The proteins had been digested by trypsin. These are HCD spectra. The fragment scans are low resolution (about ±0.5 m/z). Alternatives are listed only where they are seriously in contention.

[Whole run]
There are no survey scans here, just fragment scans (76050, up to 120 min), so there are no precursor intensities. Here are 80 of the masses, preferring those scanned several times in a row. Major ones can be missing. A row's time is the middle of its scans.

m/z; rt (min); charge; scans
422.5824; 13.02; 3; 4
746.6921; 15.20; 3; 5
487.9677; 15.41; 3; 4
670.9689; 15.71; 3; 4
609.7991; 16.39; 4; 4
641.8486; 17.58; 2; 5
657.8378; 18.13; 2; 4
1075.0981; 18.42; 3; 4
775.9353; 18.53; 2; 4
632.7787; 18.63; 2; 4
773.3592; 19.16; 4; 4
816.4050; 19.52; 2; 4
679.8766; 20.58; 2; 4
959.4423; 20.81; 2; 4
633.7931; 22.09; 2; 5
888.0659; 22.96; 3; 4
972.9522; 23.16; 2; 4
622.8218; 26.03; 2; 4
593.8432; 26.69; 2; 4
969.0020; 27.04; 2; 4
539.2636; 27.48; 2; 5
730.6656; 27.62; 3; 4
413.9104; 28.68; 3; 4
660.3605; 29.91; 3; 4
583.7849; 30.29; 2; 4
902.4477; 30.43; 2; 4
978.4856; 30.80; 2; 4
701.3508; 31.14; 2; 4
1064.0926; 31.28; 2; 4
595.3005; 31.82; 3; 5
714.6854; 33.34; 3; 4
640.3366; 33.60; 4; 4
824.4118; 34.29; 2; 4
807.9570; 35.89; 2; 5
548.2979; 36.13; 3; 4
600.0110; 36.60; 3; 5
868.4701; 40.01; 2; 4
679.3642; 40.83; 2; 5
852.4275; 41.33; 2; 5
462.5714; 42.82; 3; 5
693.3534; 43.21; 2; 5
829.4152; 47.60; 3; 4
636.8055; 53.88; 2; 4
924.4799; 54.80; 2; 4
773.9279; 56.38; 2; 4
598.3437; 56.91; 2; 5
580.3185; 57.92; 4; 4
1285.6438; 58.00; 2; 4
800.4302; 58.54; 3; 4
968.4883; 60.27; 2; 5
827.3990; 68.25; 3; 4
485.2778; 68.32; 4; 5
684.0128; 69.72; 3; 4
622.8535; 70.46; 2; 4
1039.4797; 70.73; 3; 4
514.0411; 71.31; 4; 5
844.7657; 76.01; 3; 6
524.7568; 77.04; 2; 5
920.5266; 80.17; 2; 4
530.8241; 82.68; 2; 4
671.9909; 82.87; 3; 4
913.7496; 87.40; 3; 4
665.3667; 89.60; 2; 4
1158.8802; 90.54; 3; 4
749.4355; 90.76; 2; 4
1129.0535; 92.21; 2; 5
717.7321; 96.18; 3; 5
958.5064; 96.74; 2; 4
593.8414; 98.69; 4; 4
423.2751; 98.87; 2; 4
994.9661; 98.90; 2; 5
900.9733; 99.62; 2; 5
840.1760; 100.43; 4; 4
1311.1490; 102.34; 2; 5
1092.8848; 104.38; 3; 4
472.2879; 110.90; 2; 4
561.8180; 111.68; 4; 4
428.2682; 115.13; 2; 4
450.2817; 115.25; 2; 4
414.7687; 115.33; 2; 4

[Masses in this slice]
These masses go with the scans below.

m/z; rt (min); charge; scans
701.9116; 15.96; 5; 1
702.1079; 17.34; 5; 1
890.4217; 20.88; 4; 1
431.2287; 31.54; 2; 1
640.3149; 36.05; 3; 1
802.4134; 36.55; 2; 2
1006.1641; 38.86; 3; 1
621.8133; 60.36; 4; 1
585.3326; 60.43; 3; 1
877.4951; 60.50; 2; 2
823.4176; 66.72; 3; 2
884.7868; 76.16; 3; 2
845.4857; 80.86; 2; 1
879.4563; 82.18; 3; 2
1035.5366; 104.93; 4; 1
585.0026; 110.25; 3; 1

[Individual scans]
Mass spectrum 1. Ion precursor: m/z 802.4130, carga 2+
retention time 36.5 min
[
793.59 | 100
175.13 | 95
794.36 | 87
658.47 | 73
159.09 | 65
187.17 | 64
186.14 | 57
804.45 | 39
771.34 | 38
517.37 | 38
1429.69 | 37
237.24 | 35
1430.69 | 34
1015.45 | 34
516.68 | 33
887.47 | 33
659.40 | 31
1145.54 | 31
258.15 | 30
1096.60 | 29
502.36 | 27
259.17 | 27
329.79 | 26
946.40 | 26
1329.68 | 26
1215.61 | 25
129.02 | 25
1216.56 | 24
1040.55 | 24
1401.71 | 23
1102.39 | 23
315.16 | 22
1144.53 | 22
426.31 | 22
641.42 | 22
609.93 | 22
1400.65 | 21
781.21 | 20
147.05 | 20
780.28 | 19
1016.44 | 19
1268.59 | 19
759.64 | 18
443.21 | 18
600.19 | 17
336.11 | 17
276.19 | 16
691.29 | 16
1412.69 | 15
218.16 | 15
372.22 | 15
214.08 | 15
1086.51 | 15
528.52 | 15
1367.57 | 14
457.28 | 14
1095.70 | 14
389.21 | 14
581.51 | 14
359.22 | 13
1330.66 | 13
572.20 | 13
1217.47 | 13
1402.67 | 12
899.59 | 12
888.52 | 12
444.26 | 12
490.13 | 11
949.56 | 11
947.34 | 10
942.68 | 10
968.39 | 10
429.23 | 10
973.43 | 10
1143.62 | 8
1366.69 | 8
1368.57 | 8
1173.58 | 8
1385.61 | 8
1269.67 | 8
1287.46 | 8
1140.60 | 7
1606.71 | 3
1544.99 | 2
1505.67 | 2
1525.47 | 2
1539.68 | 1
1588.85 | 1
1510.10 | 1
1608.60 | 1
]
Peak annotations:
ion	m/z
y1	175.13
y2	276.19
y3	389.21
y4	502.36
y5	658.47
y8++	516.68
y9++	581.51
b2	187.17
b3	258.15
b4	372.22
b5	443.21
b6	572.20
b9	946.40
b10	1102.39
b11	1215.61
b13	1429.69
y5-NH3	641.42
y7-NH3	887.47
y9-H2O	1143.62
y11-NH3	1329.68
y12-NH3	1400.65
b5-NH3	426.31
b13-NH3	1412.69
a2	159.09
a13	1401.71
parent-H2O++	793.59
y5 M+1	659.40
y7-NH3 M+1	888.52
b9 M+1	947.34
b11 M+1	1216.56
y11-NH3 M+1	1330.66
b13 M+1	1430.69
Rank 1: SVANAEQMDRLLTR (0.99)

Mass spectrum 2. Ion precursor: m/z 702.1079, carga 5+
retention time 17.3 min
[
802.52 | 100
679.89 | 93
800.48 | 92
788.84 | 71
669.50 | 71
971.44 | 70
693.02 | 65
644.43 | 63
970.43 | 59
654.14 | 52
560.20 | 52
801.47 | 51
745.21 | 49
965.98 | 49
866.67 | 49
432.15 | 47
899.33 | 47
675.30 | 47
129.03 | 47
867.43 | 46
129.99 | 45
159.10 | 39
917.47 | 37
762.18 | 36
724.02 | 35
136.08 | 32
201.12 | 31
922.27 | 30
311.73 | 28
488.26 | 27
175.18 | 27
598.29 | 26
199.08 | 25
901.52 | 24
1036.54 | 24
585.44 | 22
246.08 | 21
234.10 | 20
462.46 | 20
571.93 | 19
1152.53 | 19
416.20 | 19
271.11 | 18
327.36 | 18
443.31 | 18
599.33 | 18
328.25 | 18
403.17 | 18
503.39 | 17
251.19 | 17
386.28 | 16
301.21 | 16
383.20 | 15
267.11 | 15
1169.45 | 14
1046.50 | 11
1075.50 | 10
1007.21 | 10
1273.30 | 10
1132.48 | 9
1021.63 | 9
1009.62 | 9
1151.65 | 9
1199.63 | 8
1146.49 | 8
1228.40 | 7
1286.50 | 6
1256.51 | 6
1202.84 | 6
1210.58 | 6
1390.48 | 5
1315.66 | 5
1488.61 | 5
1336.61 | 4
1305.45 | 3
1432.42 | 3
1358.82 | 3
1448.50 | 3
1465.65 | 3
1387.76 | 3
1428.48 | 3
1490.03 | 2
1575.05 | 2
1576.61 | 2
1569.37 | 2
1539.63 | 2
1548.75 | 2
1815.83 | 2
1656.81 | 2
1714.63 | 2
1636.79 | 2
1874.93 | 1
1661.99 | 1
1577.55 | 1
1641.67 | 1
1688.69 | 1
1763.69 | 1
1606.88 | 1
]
Peak annotations:
ion	m/z
y1	175.18
y2	246.08
y3	383.20
y5	598.29
y7	800.48
y8	899.33
y9	1036.54
y10	1199.63
y13	1488.61
y14++	802.52
y15++	866.67
y16++	917.47
y17++	965.98
y17+++	644.43
y26+++	1007.21
y27++	1575.05
b4	488.26
b8	1046.50
b13	1576.61
b13++	788.84
b25+++	970.43
y18-H2O++	1021.63
b2-NH3	271.11
a1	129.03
imm(Y)	136.08
imm(W)	159.10
y7 M+1	801.47
b13 M+1	1577.55
Rank 1: RMAEEN[+0.9840]KWTDNAEPTEDSSDYHVTTSQHAR (0.50); or RMAEENKWTDN[+0.9840]AEPTEDSSDYHVTTSQHAR (0.35)
Positional isomers that this scan does not fully resolve.

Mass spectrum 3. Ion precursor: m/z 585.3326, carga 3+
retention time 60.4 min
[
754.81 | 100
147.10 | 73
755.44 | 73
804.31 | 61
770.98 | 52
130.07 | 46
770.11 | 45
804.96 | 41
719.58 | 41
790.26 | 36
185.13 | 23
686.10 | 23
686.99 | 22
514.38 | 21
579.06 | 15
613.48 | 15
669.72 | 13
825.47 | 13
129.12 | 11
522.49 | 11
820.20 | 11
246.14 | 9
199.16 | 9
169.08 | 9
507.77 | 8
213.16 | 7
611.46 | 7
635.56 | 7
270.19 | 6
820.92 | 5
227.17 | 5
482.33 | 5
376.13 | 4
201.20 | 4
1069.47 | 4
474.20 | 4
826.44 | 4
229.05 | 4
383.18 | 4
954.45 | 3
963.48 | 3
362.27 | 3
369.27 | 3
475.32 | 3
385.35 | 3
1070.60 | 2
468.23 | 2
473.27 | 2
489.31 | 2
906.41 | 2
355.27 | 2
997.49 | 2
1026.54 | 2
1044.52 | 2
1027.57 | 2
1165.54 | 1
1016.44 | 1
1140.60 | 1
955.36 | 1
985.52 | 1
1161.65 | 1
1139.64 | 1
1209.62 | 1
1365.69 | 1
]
Peak annotations:
ion	m/z
y1	147.10
y2	246.14
y9	1044.52
y9++	522.49
b2	213.16
b3	369.27
b4	482.33
b5	611.46
b7	825.47
b8	954.45
b9	1069.47
b10++	613.48
b11++	669.72
b12++	719.58
b13++	754.81
b14++	804.31
y1-H2O	129.12
y1-NH3	130.07
y2-NH3	229.05
a2 or b3++	185.13
b7 M+1	826.44
b8 M+1	955.36
b9 M+1	1070.60
Rank 1: VIRLEVN[+0.9840]EDRIVAVQ (0.99)

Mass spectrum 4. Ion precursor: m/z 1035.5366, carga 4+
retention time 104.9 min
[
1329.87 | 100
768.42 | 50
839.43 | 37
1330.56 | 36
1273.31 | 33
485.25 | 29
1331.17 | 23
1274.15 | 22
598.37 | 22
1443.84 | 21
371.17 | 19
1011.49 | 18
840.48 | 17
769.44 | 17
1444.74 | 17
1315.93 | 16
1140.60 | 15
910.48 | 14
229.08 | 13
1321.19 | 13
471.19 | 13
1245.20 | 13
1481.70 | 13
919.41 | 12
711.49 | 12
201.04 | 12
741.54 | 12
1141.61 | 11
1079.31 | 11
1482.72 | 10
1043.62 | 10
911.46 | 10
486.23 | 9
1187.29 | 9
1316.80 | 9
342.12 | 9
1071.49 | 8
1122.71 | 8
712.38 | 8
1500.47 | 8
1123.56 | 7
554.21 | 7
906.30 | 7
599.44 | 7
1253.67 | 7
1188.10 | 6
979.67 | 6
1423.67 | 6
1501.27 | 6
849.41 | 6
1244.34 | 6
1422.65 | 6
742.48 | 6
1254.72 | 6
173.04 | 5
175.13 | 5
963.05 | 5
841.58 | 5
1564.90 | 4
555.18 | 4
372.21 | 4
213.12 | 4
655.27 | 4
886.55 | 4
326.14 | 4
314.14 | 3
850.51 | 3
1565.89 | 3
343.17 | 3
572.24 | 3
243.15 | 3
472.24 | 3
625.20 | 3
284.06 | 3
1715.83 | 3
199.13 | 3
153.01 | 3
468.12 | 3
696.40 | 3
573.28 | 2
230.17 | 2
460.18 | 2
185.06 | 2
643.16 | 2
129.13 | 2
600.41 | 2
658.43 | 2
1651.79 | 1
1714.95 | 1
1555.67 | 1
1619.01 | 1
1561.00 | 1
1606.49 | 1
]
Peak annotations:
ion	m/z
y1	175.13
y3	371.17
y4	485.25
y4++	243.15
y5	598.37
y6	711.49
y7	768.42
y8	839.43
y9	910.48
y10	1011.49
y11	1140.60
y12	1253.67
y14	1481.70
y14++	741.54
y16	1651.79
b2	201.04
b11++	655.27
b12	1422.65
b16++	979.67
b18++	1079.31
b20++	1187.29
b22++	1273.31
b23++	1329.87
b24+++	919.41
b25++	1443.84
b26++	1500.47
b27++	1564.90
y4-NH3	468.12
a2	173.04
b17++ or b27+++	1043.62
y3 M+1	372.21
y4 M+1	486.23
y5 M+1	599.44
y6 M+1	712.38
y7 M+1	769.44
y8 M+1	840.48
y9 M+1	911.46
y11 M+1	1141.61
y12 M+1	1254.72
b12 M+1	1423.67
y14 M+1	1482.72
Rank 1: SLADIQQRYPHLPYQFQASEN[+0.9840]GLPMIETAAGLLNPVR (0.85)

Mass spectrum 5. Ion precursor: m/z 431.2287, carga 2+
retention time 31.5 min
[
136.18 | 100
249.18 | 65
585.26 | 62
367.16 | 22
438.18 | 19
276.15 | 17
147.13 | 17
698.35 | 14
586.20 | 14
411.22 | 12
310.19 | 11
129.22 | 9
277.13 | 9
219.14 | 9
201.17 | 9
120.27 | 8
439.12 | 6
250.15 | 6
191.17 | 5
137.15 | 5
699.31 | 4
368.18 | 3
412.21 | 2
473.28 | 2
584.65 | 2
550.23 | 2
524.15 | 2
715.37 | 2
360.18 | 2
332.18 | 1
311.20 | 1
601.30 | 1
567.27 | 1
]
Peak annotations:
ion	m/z
y1	147.13
y2	310.19
y3	367.16
y4	438.18
y5	585.26
y6	698.35
b2	277.13
b6	715.37
a2	249.18
y3 M+1	368.18
y4 M+1	439.12
y5 M+1	586.20
y6 M+1	699.31
Rank 1: YIFAGYK (0.99)

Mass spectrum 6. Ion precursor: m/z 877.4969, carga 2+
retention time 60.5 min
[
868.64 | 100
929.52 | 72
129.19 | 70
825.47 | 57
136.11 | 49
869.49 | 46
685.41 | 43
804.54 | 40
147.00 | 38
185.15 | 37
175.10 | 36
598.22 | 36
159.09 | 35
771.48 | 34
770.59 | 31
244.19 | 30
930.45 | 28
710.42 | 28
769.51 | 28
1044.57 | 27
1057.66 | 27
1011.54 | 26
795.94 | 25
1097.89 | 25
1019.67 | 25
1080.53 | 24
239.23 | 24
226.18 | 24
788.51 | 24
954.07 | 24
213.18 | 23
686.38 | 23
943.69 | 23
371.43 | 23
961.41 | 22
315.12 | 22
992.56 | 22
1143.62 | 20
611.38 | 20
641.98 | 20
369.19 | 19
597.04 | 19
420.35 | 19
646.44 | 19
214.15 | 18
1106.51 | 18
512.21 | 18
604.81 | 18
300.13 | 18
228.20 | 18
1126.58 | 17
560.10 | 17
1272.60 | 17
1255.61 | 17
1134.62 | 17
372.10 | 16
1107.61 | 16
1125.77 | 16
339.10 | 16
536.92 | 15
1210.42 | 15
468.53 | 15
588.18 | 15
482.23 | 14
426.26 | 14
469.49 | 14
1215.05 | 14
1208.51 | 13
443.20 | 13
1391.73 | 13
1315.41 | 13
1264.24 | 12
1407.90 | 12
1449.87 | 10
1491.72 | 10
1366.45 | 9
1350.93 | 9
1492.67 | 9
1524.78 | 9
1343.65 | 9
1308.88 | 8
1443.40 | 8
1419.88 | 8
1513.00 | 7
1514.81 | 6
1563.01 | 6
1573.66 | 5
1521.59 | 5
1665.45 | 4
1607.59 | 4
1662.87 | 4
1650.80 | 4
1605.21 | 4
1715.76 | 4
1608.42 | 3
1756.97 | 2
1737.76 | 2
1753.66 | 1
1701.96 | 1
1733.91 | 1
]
The same neutral mass as scan 3, at another charge and at about the same time. Recurring here: that scan's b2, b3, b4, b5, b7, b14++, y1 and y9.
Peak annotations:
ion	m/z
y1	147.00
y6	685.41
y8	929.52
y9	1044.57
y10	1143.62
y11	1272.60
y13++	771.48
b2	213.18
b3	369.19
b4	482.23
b5	611.38
b6	710.42
b7	825.47
b14++	804.54
y1-H2O	129.19
y2-H2O	228.20
y3-NH3	300.13
y10-NH3	1126.58
y11-NH3	1255.61
y13-NH3	1524.78
b10-NH3	1208.51
b13-NH3	1491.72
a2	185.15
parent-H2O++	868.64
y6 M+1	686.38
y8 M+1	930.45
b13-NH3 M+1	1492.67
Rank 1: VIRLEVN[+0.9840]EDRIVAVQ (0.99)

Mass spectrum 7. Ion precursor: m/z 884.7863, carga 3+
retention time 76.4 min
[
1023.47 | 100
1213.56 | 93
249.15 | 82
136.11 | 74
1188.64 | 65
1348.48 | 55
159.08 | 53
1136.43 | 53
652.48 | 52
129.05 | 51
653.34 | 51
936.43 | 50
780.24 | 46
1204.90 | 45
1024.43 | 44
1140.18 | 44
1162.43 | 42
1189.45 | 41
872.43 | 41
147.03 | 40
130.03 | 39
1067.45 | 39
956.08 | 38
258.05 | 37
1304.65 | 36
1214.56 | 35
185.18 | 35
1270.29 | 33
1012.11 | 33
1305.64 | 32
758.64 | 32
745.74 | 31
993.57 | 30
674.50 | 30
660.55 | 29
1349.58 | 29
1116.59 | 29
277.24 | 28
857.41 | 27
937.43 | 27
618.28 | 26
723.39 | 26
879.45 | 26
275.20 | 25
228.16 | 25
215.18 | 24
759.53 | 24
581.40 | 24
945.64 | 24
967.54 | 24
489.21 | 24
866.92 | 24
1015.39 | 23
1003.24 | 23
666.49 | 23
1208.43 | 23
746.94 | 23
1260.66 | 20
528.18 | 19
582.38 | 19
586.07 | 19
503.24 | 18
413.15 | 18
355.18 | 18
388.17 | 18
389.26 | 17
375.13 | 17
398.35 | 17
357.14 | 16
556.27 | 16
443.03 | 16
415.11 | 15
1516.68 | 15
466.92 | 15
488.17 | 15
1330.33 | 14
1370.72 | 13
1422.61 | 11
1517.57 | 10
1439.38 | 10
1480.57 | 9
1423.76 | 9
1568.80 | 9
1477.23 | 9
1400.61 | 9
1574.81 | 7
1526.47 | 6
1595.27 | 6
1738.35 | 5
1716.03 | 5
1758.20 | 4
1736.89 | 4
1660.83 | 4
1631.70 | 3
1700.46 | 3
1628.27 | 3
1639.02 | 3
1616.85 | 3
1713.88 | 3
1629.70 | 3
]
Peak annotations:
ion	m/z
y1	147.03
y2	275.20
y3	388.17
y4	489.21
y7	879.45
y9	1023.47
y10	1136.43
y12	1304.65
y13++	745.74
y17++	993.57
y18++	1067.45
y20++	1188.64
y21++	1270.29
b7	936.43
b9	1162.43
b10	1348.48
b11++	723.39
b12	1516.68
b12++	758.64
b13	1629.70
y1-H2O	129.05
y2-NH3	258.05
b8-H2O	1015.39
a2	249.15
b6 or y6	780.24
imm(Y)	136.11
imm(W)	159.08
b7 M+1	937.43
y9 M+1	1024.43
y12 M+1	1305.64
b10 M+1	1349.58
b12 M+1	1517.57
Rank 1: IYDQM[+15.9949]LRPEWPALGSVQYTIQK (0.99)

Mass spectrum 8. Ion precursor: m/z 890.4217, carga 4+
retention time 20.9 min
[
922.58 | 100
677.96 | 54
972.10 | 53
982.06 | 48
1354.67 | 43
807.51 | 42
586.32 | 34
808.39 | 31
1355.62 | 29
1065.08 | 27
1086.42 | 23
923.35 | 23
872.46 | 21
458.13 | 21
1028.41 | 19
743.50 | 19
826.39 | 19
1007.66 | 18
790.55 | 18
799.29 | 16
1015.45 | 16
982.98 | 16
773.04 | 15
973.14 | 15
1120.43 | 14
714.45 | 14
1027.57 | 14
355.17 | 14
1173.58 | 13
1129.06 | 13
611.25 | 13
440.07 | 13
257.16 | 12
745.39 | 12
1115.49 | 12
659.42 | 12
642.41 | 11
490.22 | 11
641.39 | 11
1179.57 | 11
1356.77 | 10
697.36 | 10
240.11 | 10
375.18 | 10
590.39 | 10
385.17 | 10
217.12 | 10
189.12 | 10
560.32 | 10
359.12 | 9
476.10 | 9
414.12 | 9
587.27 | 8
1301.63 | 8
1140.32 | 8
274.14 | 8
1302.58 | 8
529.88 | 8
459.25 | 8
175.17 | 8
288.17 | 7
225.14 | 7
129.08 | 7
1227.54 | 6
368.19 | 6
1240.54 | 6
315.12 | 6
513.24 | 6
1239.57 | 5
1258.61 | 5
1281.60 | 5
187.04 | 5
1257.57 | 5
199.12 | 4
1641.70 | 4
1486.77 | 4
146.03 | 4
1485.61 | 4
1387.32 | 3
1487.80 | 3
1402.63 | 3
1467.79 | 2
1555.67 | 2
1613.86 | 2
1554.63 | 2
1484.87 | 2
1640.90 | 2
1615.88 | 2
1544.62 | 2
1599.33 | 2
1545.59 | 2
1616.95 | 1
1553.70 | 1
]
Peak annotations:
ion	m/z
y6	586.32
y7	714.45
y11	1115.49
y13	1257.57
y14	1354.67
y14++	677.96
y15	1485.61
y15++	743.50
y17	1613.86
y17++	807.51
y19++	922.58
y20++	972.10
y21++	1007.66
y22++	1065.08
y23++	1129.06
b2	217.12
b3	274.14
b5	476.10
b10	1015.45
b11	1086.42
b12	1173.58
b13	1301.63
b15	1544.62
b15++	773.04
b30++	1486.77
y1-H2O	129.08
y2-NH3	187.04
y3-NH3	288.17
y7-NH3	697.36
y13-H2O	1239.57
y13-NH3	1240.54
y15-H2O	1467.79
y25-H2O++	1227.54
b2-H2O	199.12
b5-H2O	458.13
a2	189.12
b4 or y4-NH3	375.18
b5-H2O M+1	459.25
b13 M+1	1302.58
y14 M+1	1355.62
b15 M+1	1545.59
Rank 1: SEGTTPEKNAASQQDAVTEGAMPAATGKDQPPSTGK picked at isotope +1 (0.90)

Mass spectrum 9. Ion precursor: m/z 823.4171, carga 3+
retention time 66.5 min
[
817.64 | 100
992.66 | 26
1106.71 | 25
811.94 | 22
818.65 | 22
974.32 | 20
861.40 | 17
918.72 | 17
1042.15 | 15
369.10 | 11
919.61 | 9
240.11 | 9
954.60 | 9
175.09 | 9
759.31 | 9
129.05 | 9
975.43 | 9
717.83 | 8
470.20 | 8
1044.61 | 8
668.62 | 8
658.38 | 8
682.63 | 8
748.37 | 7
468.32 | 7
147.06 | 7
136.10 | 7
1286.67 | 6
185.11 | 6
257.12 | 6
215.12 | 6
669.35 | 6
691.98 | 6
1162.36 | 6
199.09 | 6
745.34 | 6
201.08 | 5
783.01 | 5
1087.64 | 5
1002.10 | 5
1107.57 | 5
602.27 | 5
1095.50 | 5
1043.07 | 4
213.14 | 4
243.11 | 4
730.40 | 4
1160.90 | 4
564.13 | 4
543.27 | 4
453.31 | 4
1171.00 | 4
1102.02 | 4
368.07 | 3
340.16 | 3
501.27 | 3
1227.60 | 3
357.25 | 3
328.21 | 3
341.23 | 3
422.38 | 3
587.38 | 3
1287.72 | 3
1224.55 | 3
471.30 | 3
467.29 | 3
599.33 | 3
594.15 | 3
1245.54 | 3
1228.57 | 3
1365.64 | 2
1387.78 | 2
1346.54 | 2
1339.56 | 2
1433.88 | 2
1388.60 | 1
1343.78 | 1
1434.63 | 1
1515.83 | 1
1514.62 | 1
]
Peak annotations:
ion	m/z
y1	175.09
y4	470.20
y6	658.38
y7	759.31
y9	974.32
y10	1087.64
y11	1224.55
y12	1339.56
y15++	861.40
y16++	918.72
y17++	992.66
y18++	1042.15
y19++	1106.71
b2	257.12
b2++	129.05
b2-NH3	240.11
b3-H2O	368.07
b3-NH3	369.10
parent-H2O+++	817.64
y4 M+1	471.30
y9 M+1	975.43
Rank 1: QQEVFDLIRDHISQTGMPPTR (0.99)

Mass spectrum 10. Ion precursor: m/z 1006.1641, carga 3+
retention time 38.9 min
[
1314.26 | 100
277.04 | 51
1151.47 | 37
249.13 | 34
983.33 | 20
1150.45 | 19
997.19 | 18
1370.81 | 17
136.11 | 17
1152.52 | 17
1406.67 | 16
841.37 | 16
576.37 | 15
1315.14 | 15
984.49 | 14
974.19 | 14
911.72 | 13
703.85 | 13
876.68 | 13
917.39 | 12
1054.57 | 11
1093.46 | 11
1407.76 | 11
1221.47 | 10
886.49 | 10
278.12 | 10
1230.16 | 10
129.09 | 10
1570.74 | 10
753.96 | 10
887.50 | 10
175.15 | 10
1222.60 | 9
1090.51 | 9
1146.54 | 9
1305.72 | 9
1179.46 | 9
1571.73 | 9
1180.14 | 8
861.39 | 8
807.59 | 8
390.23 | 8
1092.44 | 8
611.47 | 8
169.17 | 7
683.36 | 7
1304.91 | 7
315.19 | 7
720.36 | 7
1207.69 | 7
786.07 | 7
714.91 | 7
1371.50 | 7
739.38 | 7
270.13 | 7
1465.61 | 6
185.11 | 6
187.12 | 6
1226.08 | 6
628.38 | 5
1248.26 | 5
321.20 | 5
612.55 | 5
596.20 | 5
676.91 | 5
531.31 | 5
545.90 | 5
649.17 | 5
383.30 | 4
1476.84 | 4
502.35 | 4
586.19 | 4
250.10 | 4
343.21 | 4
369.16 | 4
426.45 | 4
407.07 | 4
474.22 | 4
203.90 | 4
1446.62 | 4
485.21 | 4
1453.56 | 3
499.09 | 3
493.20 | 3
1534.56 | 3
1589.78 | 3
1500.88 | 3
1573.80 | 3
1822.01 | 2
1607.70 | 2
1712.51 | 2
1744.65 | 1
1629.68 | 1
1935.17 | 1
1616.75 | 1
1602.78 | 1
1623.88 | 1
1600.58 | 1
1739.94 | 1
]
Peak annotations:
ion	m/z
y3	321.20
y6	596.20
y7	683.36
y9	841.37
y11	983.33
y13	1151.47
y13++	576.37
y16	1406.67
y16++	703.85
y17	1534.56
y25++	1179.46
y26++	1230.16
y28++	1314.26
y28+++	876.68
y29++	1370.81
b2	277.04
b3	390.23
y1-H2O	129.09
b14-NH3	1465.61
a2	249.13
y12 or y23++	1054.57
imm(Y)	136.11
y11 M+1	984.49
y13 M+1	1152.52
y16 M+1	1407.76
Rank 1: LYLPATSYEASGTKQPSAPAAASASSSTSSK (0.99)

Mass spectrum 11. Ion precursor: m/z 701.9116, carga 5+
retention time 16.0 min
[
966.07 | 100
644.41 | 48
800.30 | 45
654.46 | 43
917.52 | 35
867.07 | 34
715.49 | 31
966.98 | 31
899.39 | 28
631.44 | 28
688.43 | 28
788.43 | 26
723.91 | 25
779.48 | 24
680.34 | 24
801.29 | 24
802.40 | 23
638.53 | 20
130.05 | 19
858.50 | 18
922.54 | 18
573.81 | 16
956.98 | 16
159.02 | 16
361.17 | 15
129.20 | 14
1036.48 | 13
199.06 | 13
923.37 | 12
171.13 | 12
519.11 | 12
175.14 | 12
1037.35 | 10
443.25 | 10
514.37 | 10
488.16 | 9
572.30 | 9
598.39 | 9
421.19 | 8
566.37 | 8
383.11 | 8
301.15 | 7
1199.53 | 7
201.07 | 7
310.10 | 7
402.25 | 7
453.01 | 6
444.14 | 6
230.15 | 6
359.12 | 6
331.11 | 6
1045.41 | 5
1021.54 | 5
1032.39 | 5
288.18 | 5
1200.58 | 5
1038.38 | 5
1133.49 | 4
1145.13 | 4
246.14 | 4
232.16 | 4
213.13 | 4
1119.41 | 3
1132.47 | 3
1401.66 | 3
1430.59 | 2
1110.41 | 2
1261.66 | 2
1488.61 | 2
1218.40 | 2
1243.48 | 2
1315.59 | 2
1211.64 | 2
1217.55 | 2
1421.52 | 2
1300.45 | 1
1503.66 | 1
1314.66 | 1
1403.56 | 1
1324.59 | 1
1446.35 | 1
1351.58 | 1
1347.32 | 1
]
Peak annotations:
ion	m/z
y1	175.14
y2	246.14
y3	383.11
y5	598.39
y7	800.30
y8	899.39
y9	1036.48
y9++	519.11
y10	1199.53
y11	1314.66
y12	1401.66
y13	1488.61
y15++	867.07
y16++	917.52
y17++	966.07
y17+++	644.41
b2	288.18
b3	359.12
b4	488.16
b8	1045.41
b9++	573.81
b10	1261.66
b10++	631.44
b11++	688.43
b12++	723.91
b13++	788.43
y17-H2O++	956.98
y18-H2O++	1021.54
b10-H2O	1243.48
b20-H2O++	1145.13
a1	129.20
a3	331.11
imm(W)	159.02
y7 M+1	801.29
y9 M+1	1037.35
y10 M+1	1200.58
Rank 1: RMAEENKWTDNAEPTEDSSDYHVTTSQHAR (0.99)

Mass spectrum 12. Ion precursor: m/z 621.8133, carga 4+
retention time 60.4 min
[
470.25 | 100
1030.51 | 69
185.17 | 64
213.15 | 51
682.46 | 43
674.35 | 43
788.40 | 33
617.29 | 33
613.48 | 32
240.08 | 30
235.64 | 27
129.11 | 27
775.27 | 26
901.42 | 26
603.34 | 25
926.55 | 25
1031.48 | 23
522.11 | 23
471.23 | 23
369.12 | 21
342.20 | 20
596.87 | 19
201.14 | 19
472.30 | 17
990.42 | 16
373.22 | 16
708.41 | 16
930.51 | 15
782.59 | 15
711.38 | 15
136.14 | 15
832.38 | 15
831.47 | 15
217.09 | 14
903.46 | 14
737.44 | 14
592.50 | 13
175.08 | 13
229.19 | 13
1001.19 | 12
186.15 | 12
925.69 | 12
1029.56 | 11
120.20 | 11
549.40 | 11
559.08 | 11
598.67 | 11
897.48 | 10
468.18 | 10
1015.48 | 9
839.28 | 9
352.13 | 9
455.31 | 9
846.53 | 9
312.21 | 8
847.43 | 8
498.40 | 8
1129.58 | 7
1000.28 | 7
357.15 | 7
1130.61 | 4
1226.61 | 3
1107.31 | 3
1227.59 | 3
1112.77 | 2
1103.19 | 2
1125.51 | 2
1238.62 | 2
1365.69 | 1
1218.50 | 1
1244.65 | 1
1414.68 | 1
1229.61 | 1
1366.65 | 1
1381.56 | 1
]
Compared with scan 9, this peptide measures about 15.99 Da heavier. Recurring here: scan 9's y1 and y4. Moved by the same mass: that scan's y6 to 674.35, y7 to 775.27, y9 to 990.42.
Peak annotations:
ion	m/z
y1	175.08
y3	373.22
y4	470.25
y4++	235.64
y5	617.29
y6	674.35
y7	775.27
y8	903.46
y9	990.42
b9	1129.58
b10	1244.65
b2-NH3	240.08
b3-NH3	369.12
b4-NH3	468.18
b10-H2O	1226.61
b11-H2O++	682.46
b13-H2O++	782.59
b14-H2O++	846.53
b16-H2O++	925.69
a2	229.19
a7	832.38
imm(F)	120.20
y4 M+1	471.23
b9 M+1	1130.61
Rank 1: QQEVFDLIRDHISQTGM[+15.9949]PPTR (0.99)

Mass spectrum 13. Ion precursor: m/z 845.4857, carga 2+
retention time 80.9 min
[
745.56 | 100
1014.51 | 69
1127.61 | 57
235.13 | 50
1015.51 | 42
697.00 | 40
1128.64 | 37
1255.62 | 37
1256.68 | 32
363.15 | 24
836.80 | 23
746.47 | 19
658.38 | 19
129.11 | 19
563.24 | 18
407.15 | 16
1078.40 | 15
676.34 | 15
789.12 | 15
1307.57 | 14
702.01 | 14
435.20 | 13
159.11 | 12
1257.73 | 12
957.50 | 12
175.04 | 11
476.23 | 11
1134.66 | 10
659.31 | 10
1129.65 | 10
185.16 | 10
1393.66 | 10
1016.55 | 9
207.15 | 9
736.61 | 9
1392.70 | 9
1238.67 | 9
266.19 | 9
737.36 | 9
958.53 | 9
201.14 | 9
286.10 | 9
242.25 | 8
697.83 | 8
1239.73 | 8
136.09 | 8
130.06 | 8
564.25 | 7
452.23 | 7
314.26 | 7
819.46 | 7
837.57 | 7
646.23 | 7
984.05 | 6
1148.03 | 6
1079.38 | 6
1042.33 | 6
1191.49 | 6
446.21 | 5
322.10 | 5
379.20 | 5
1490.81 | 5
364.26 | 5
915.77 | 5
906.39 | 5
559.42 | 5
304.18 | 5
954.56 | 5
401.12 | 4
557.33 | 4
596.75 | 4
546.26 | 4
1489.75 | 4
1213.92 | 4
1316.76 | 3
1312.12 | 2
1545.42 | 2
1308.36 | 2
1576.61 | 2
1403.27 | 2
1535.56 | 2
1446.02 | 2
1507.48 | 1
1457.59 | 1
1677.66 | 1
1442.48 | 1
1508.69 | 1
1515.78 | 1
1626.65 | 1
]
Peak annotations:
ion	m/z
y1	175.04
y4	446.21
y5	559.42
y6	658.38
y9	957.50
y10	1014.51
y11	1127.61
y12	1255.62
y13	1392.70
y13++	697.00
y14	1489.75
y14++	745.56
y15++	789.12
b2	201.14
b4	435.20
b5	563.24
b6	676.34
b14++	702.01
b15	1515.78
y12-NH3	1238.67
y14-H2O++	736.61
b5-NH3	546.26
a4	407.15
y9 M+1	958.53
y10 M+1	1015.51
y11 M+1	1128.64
y12-NH3 M+1	1239.73
y12 M+1	1256.68
y13 M+1	1393.66
Rank 1: ISPHQLGLADVLSALR (0.99)

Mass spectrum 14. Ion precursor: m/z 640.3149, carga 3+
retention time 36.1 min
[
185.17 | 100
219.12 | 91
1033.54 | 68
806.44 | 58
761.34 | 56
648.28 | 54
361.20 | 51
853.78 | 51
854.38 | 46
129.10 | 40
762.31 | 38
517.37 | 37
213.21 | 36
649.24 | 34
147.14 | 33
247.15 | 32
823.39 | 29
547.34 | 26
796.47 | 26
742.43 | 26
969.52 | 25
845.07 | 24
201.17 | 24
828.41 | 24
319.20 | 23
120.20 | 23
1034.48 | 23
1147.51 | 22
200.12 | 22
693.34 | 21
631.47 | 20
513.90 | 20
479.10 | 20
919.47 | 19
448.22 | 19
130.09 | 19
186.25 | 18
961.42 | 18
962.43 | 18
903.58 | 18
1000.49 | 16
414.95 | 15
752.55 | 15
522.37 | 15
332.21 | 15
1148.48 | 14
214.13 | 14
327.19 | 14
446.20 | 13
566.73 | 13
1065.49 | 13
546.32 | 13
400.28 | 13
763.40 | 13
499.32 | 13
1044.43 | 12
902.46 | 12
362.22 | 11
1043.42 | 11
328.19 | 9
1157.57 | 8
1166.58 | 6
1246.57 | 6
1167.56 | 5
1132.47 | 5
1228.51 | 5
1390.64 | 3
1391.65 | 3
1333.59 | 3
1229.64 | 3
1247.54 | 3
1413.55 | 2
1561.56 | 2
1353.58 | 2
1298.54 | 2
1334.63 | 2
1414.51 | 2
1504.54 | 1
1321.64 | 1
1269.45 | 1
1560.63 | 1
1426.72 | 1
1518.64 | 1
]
Peak annotations:
ion	m/z
y1	147.14
y4	479.10
y8	1000.49
y9	1147.51
y10	1246.57
y11	1333.59
y12	1390.64
y14++	796.47
y15++	853.78
y16++	903.58
b2	213.21
b9	919.47
y1-H2O	129.10
y10-H2O	1228.51
y15-H2O++	845.07
a2	185.17
imm(F)	120.20
y9 M+1	1148.48
y10 M+1	1247.54
y11 M+1	1334.63
y12 M+1	1391.65
Rank 1: LVDSNGSVFYSRN[+0.9840]GQFK (0.95)

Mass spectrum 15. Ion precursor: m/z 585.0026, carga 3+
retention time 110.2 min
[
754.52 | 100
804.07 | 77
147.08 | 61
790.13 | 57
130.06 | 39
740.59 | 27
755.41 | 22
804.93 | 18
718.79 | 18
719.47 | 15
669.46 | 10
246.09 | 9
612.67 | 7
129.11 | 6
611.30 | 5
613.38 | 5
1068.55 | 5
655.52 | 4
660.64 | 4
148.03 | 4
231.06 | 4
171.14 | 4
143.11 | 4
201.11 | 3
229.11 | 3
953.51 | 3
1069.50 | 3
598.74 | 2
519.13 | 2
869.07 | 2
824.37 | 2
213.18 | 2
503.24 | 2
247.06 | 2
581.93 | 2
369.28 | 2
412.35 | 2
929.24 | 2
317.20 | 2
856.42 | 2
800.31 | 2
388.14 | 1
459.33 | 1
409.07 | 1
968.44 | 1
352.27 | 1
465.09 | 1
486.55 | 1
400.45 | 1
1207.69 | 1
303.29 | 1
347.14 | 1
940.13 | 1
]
Against scan 3, this peptide measures about 0.99 Da lighter. Shared peaks include scan 3's b2, b5, b11++, b13++, b14++, y1 and y2.
Peak annotations:
ion	m/z
y1	147.08
y2	246.09
b2	213.18
b5	611.30
b7	824.37
b8	953.51
b9	1068.55
b10++	612.67
b11++	669.46
b12++	718.79
b13++	754.52
b14++	804.07
y1-H2O	129.11
y1-NH3	130.06
y2-NH3	229.11
b9 M+1	1069.50
Rank 1: VIRLEVNEDRIVAVQ (0.99)

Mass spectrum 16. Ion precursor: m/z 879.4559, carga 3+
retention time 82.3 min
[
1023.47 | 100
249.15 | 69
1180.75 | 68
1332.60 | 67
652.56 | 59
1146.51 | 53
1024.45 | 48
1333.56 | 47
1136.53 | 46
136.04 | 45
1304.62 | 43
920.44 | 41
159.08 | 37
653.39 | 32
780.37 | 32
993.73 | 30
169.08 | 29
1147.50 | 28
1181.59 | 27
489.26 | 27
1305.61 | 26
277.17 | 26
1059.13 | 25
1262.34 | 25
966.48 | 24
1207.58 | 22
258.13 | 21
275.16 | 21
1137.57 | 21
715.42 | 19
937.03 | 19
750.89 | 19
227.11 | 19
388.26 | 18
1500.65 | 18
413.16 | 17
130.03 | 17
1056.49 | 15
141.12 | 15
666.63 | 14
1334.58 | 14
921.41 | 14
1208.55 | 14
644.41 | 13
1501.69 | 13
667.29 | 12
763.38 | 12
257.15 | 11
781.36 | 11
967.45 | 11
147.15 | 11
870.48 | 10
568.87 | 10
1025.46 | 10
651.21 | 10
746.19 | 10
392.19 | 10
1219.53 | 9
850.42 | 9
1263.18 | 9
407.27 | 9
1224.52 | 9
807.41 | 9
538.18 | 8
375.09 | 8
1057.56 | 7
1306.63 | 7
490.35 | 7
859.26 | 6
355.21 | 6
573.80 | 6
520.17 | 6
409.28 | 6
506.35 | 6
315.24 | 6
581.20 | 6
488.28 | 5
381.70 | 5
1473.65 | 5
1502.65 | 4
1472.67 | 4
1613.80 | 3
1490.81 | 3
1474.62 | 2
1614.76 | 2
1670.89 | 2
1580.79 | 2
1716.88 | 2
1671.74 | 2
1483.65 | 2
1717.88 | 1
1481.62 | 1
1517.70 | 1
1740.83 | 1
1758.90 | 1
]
Against scan 7, the neutral mass is about 15.99 Da lighter. Shared peaks include scan 7's y1, y2, y3, y4, y9, y10, y12 and y17++. Moved by the same mass, divided by the ion's charge: that scan's b7 to 920.44, b9 to 1146.51, b10 to 1332.60, b11++ to 715.42, b12 to 1500.65.
Peak annotations:
ion	m/z
y1	147.15
y2	275.16
y3	388.26
y4	489.26
y6	780.37
y8	966.48
y9	1023.47
y10	1136.53
y10++	568.87
y11	1207.58
y12	1304.62
y13	1490.81
y15	1716.88
y15++	859.26
y16++	937.03
y17++	993.73
y18++	1059.13
y20++	1180.75
y21++	1262.34
b2	277.17
b3	392.19
b4	520.17
b5	651.21
b7	920.44
b9	1146.51
b9++	573.80
b10	1332.60
b10++	667.29
b11++	715.42
b12	1500.65
b12++	750.89
b13	1613.80
b13++	807.41
b14	1670.89
y1-NH3	130.03
y2-H2O	257.15
y2-NH3	258.13
y6-NH3	763.38
y13-NH3	1473.65
b3-NH3	375.09
b12-NH3	1483.65
b15-NH3	1740.83
b15-H2O++	870.48
a2	249.15
y12++ or y5	652.56
y15-NH3++ or y15-H2O++	850.42
imm(Y)	136.04
imm(W)	159.08
y4 M+1	490.35
y6 M+1	781.36
b7 M+1	921.41
y8 M+1	967.45
y9 M+1	1024.45
y10 M+1	1137.57
b9 M+1	1147.50
y11 M+1	1208.55
y12 M+1	1305.61
b10 M+1	1333.56
y13-NH3 M+1	1474.62
b12 M+1	1501.69
b13 M+1	1614.76
b14 M+1	1671.74
y15 M+1	1717.88
Rank 1: IYDQMLRPEWPALGSVQYTIQK (0.99)

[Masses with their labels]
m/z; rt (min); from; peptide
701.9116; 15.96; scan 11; RMAEENKWTDNAEPTEDSSDYHVTTSQHAR
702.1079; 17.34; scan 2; RMAEEN[+0.9840]KWTDNAEPTEDSSDYHVTTSQHAR (site uncertain)
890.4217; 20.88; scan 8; SEGTTPEKNAASQQDAVTEGAMPAATGKDQPPSTGK picked at isotope +1
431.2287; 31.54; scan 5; YIFAGYK
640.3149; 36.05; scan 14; LVDSNGSVFYSRN[+0.9840]GQFK
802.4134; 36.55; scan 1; SVANAEQMDRLLTR
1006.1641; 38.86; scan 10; LYLPATSYEASGTKQPSAPAAASASSSTSSK
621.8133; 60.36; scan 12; QQEVFDLIRDHISQTGM[+15.9949]PPTR
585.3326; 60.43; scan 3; VIRLEVN[+0.9840]EDRIVAVQ
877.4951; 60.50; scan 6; VIRLEVN[+0.9840]EDRIVAVQ
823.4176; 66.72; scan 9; QQEVFDLIRDHISQTGMPPTR
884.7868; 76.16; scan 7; IYDQM[+15.9949]LRPEWPALGSVQYTIQK
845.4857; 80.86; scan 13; ISPHQLGLADVLSALR
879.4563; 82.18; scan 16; IYDQMLRPEWPALGSVQYTIQK
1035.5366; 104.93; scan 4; SLADIQQRYPHLPYQFQASEN[+0.9840]GLPMIETAAGLLNPVR
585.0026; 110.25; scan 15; VIRLEVNEDRIVAVQ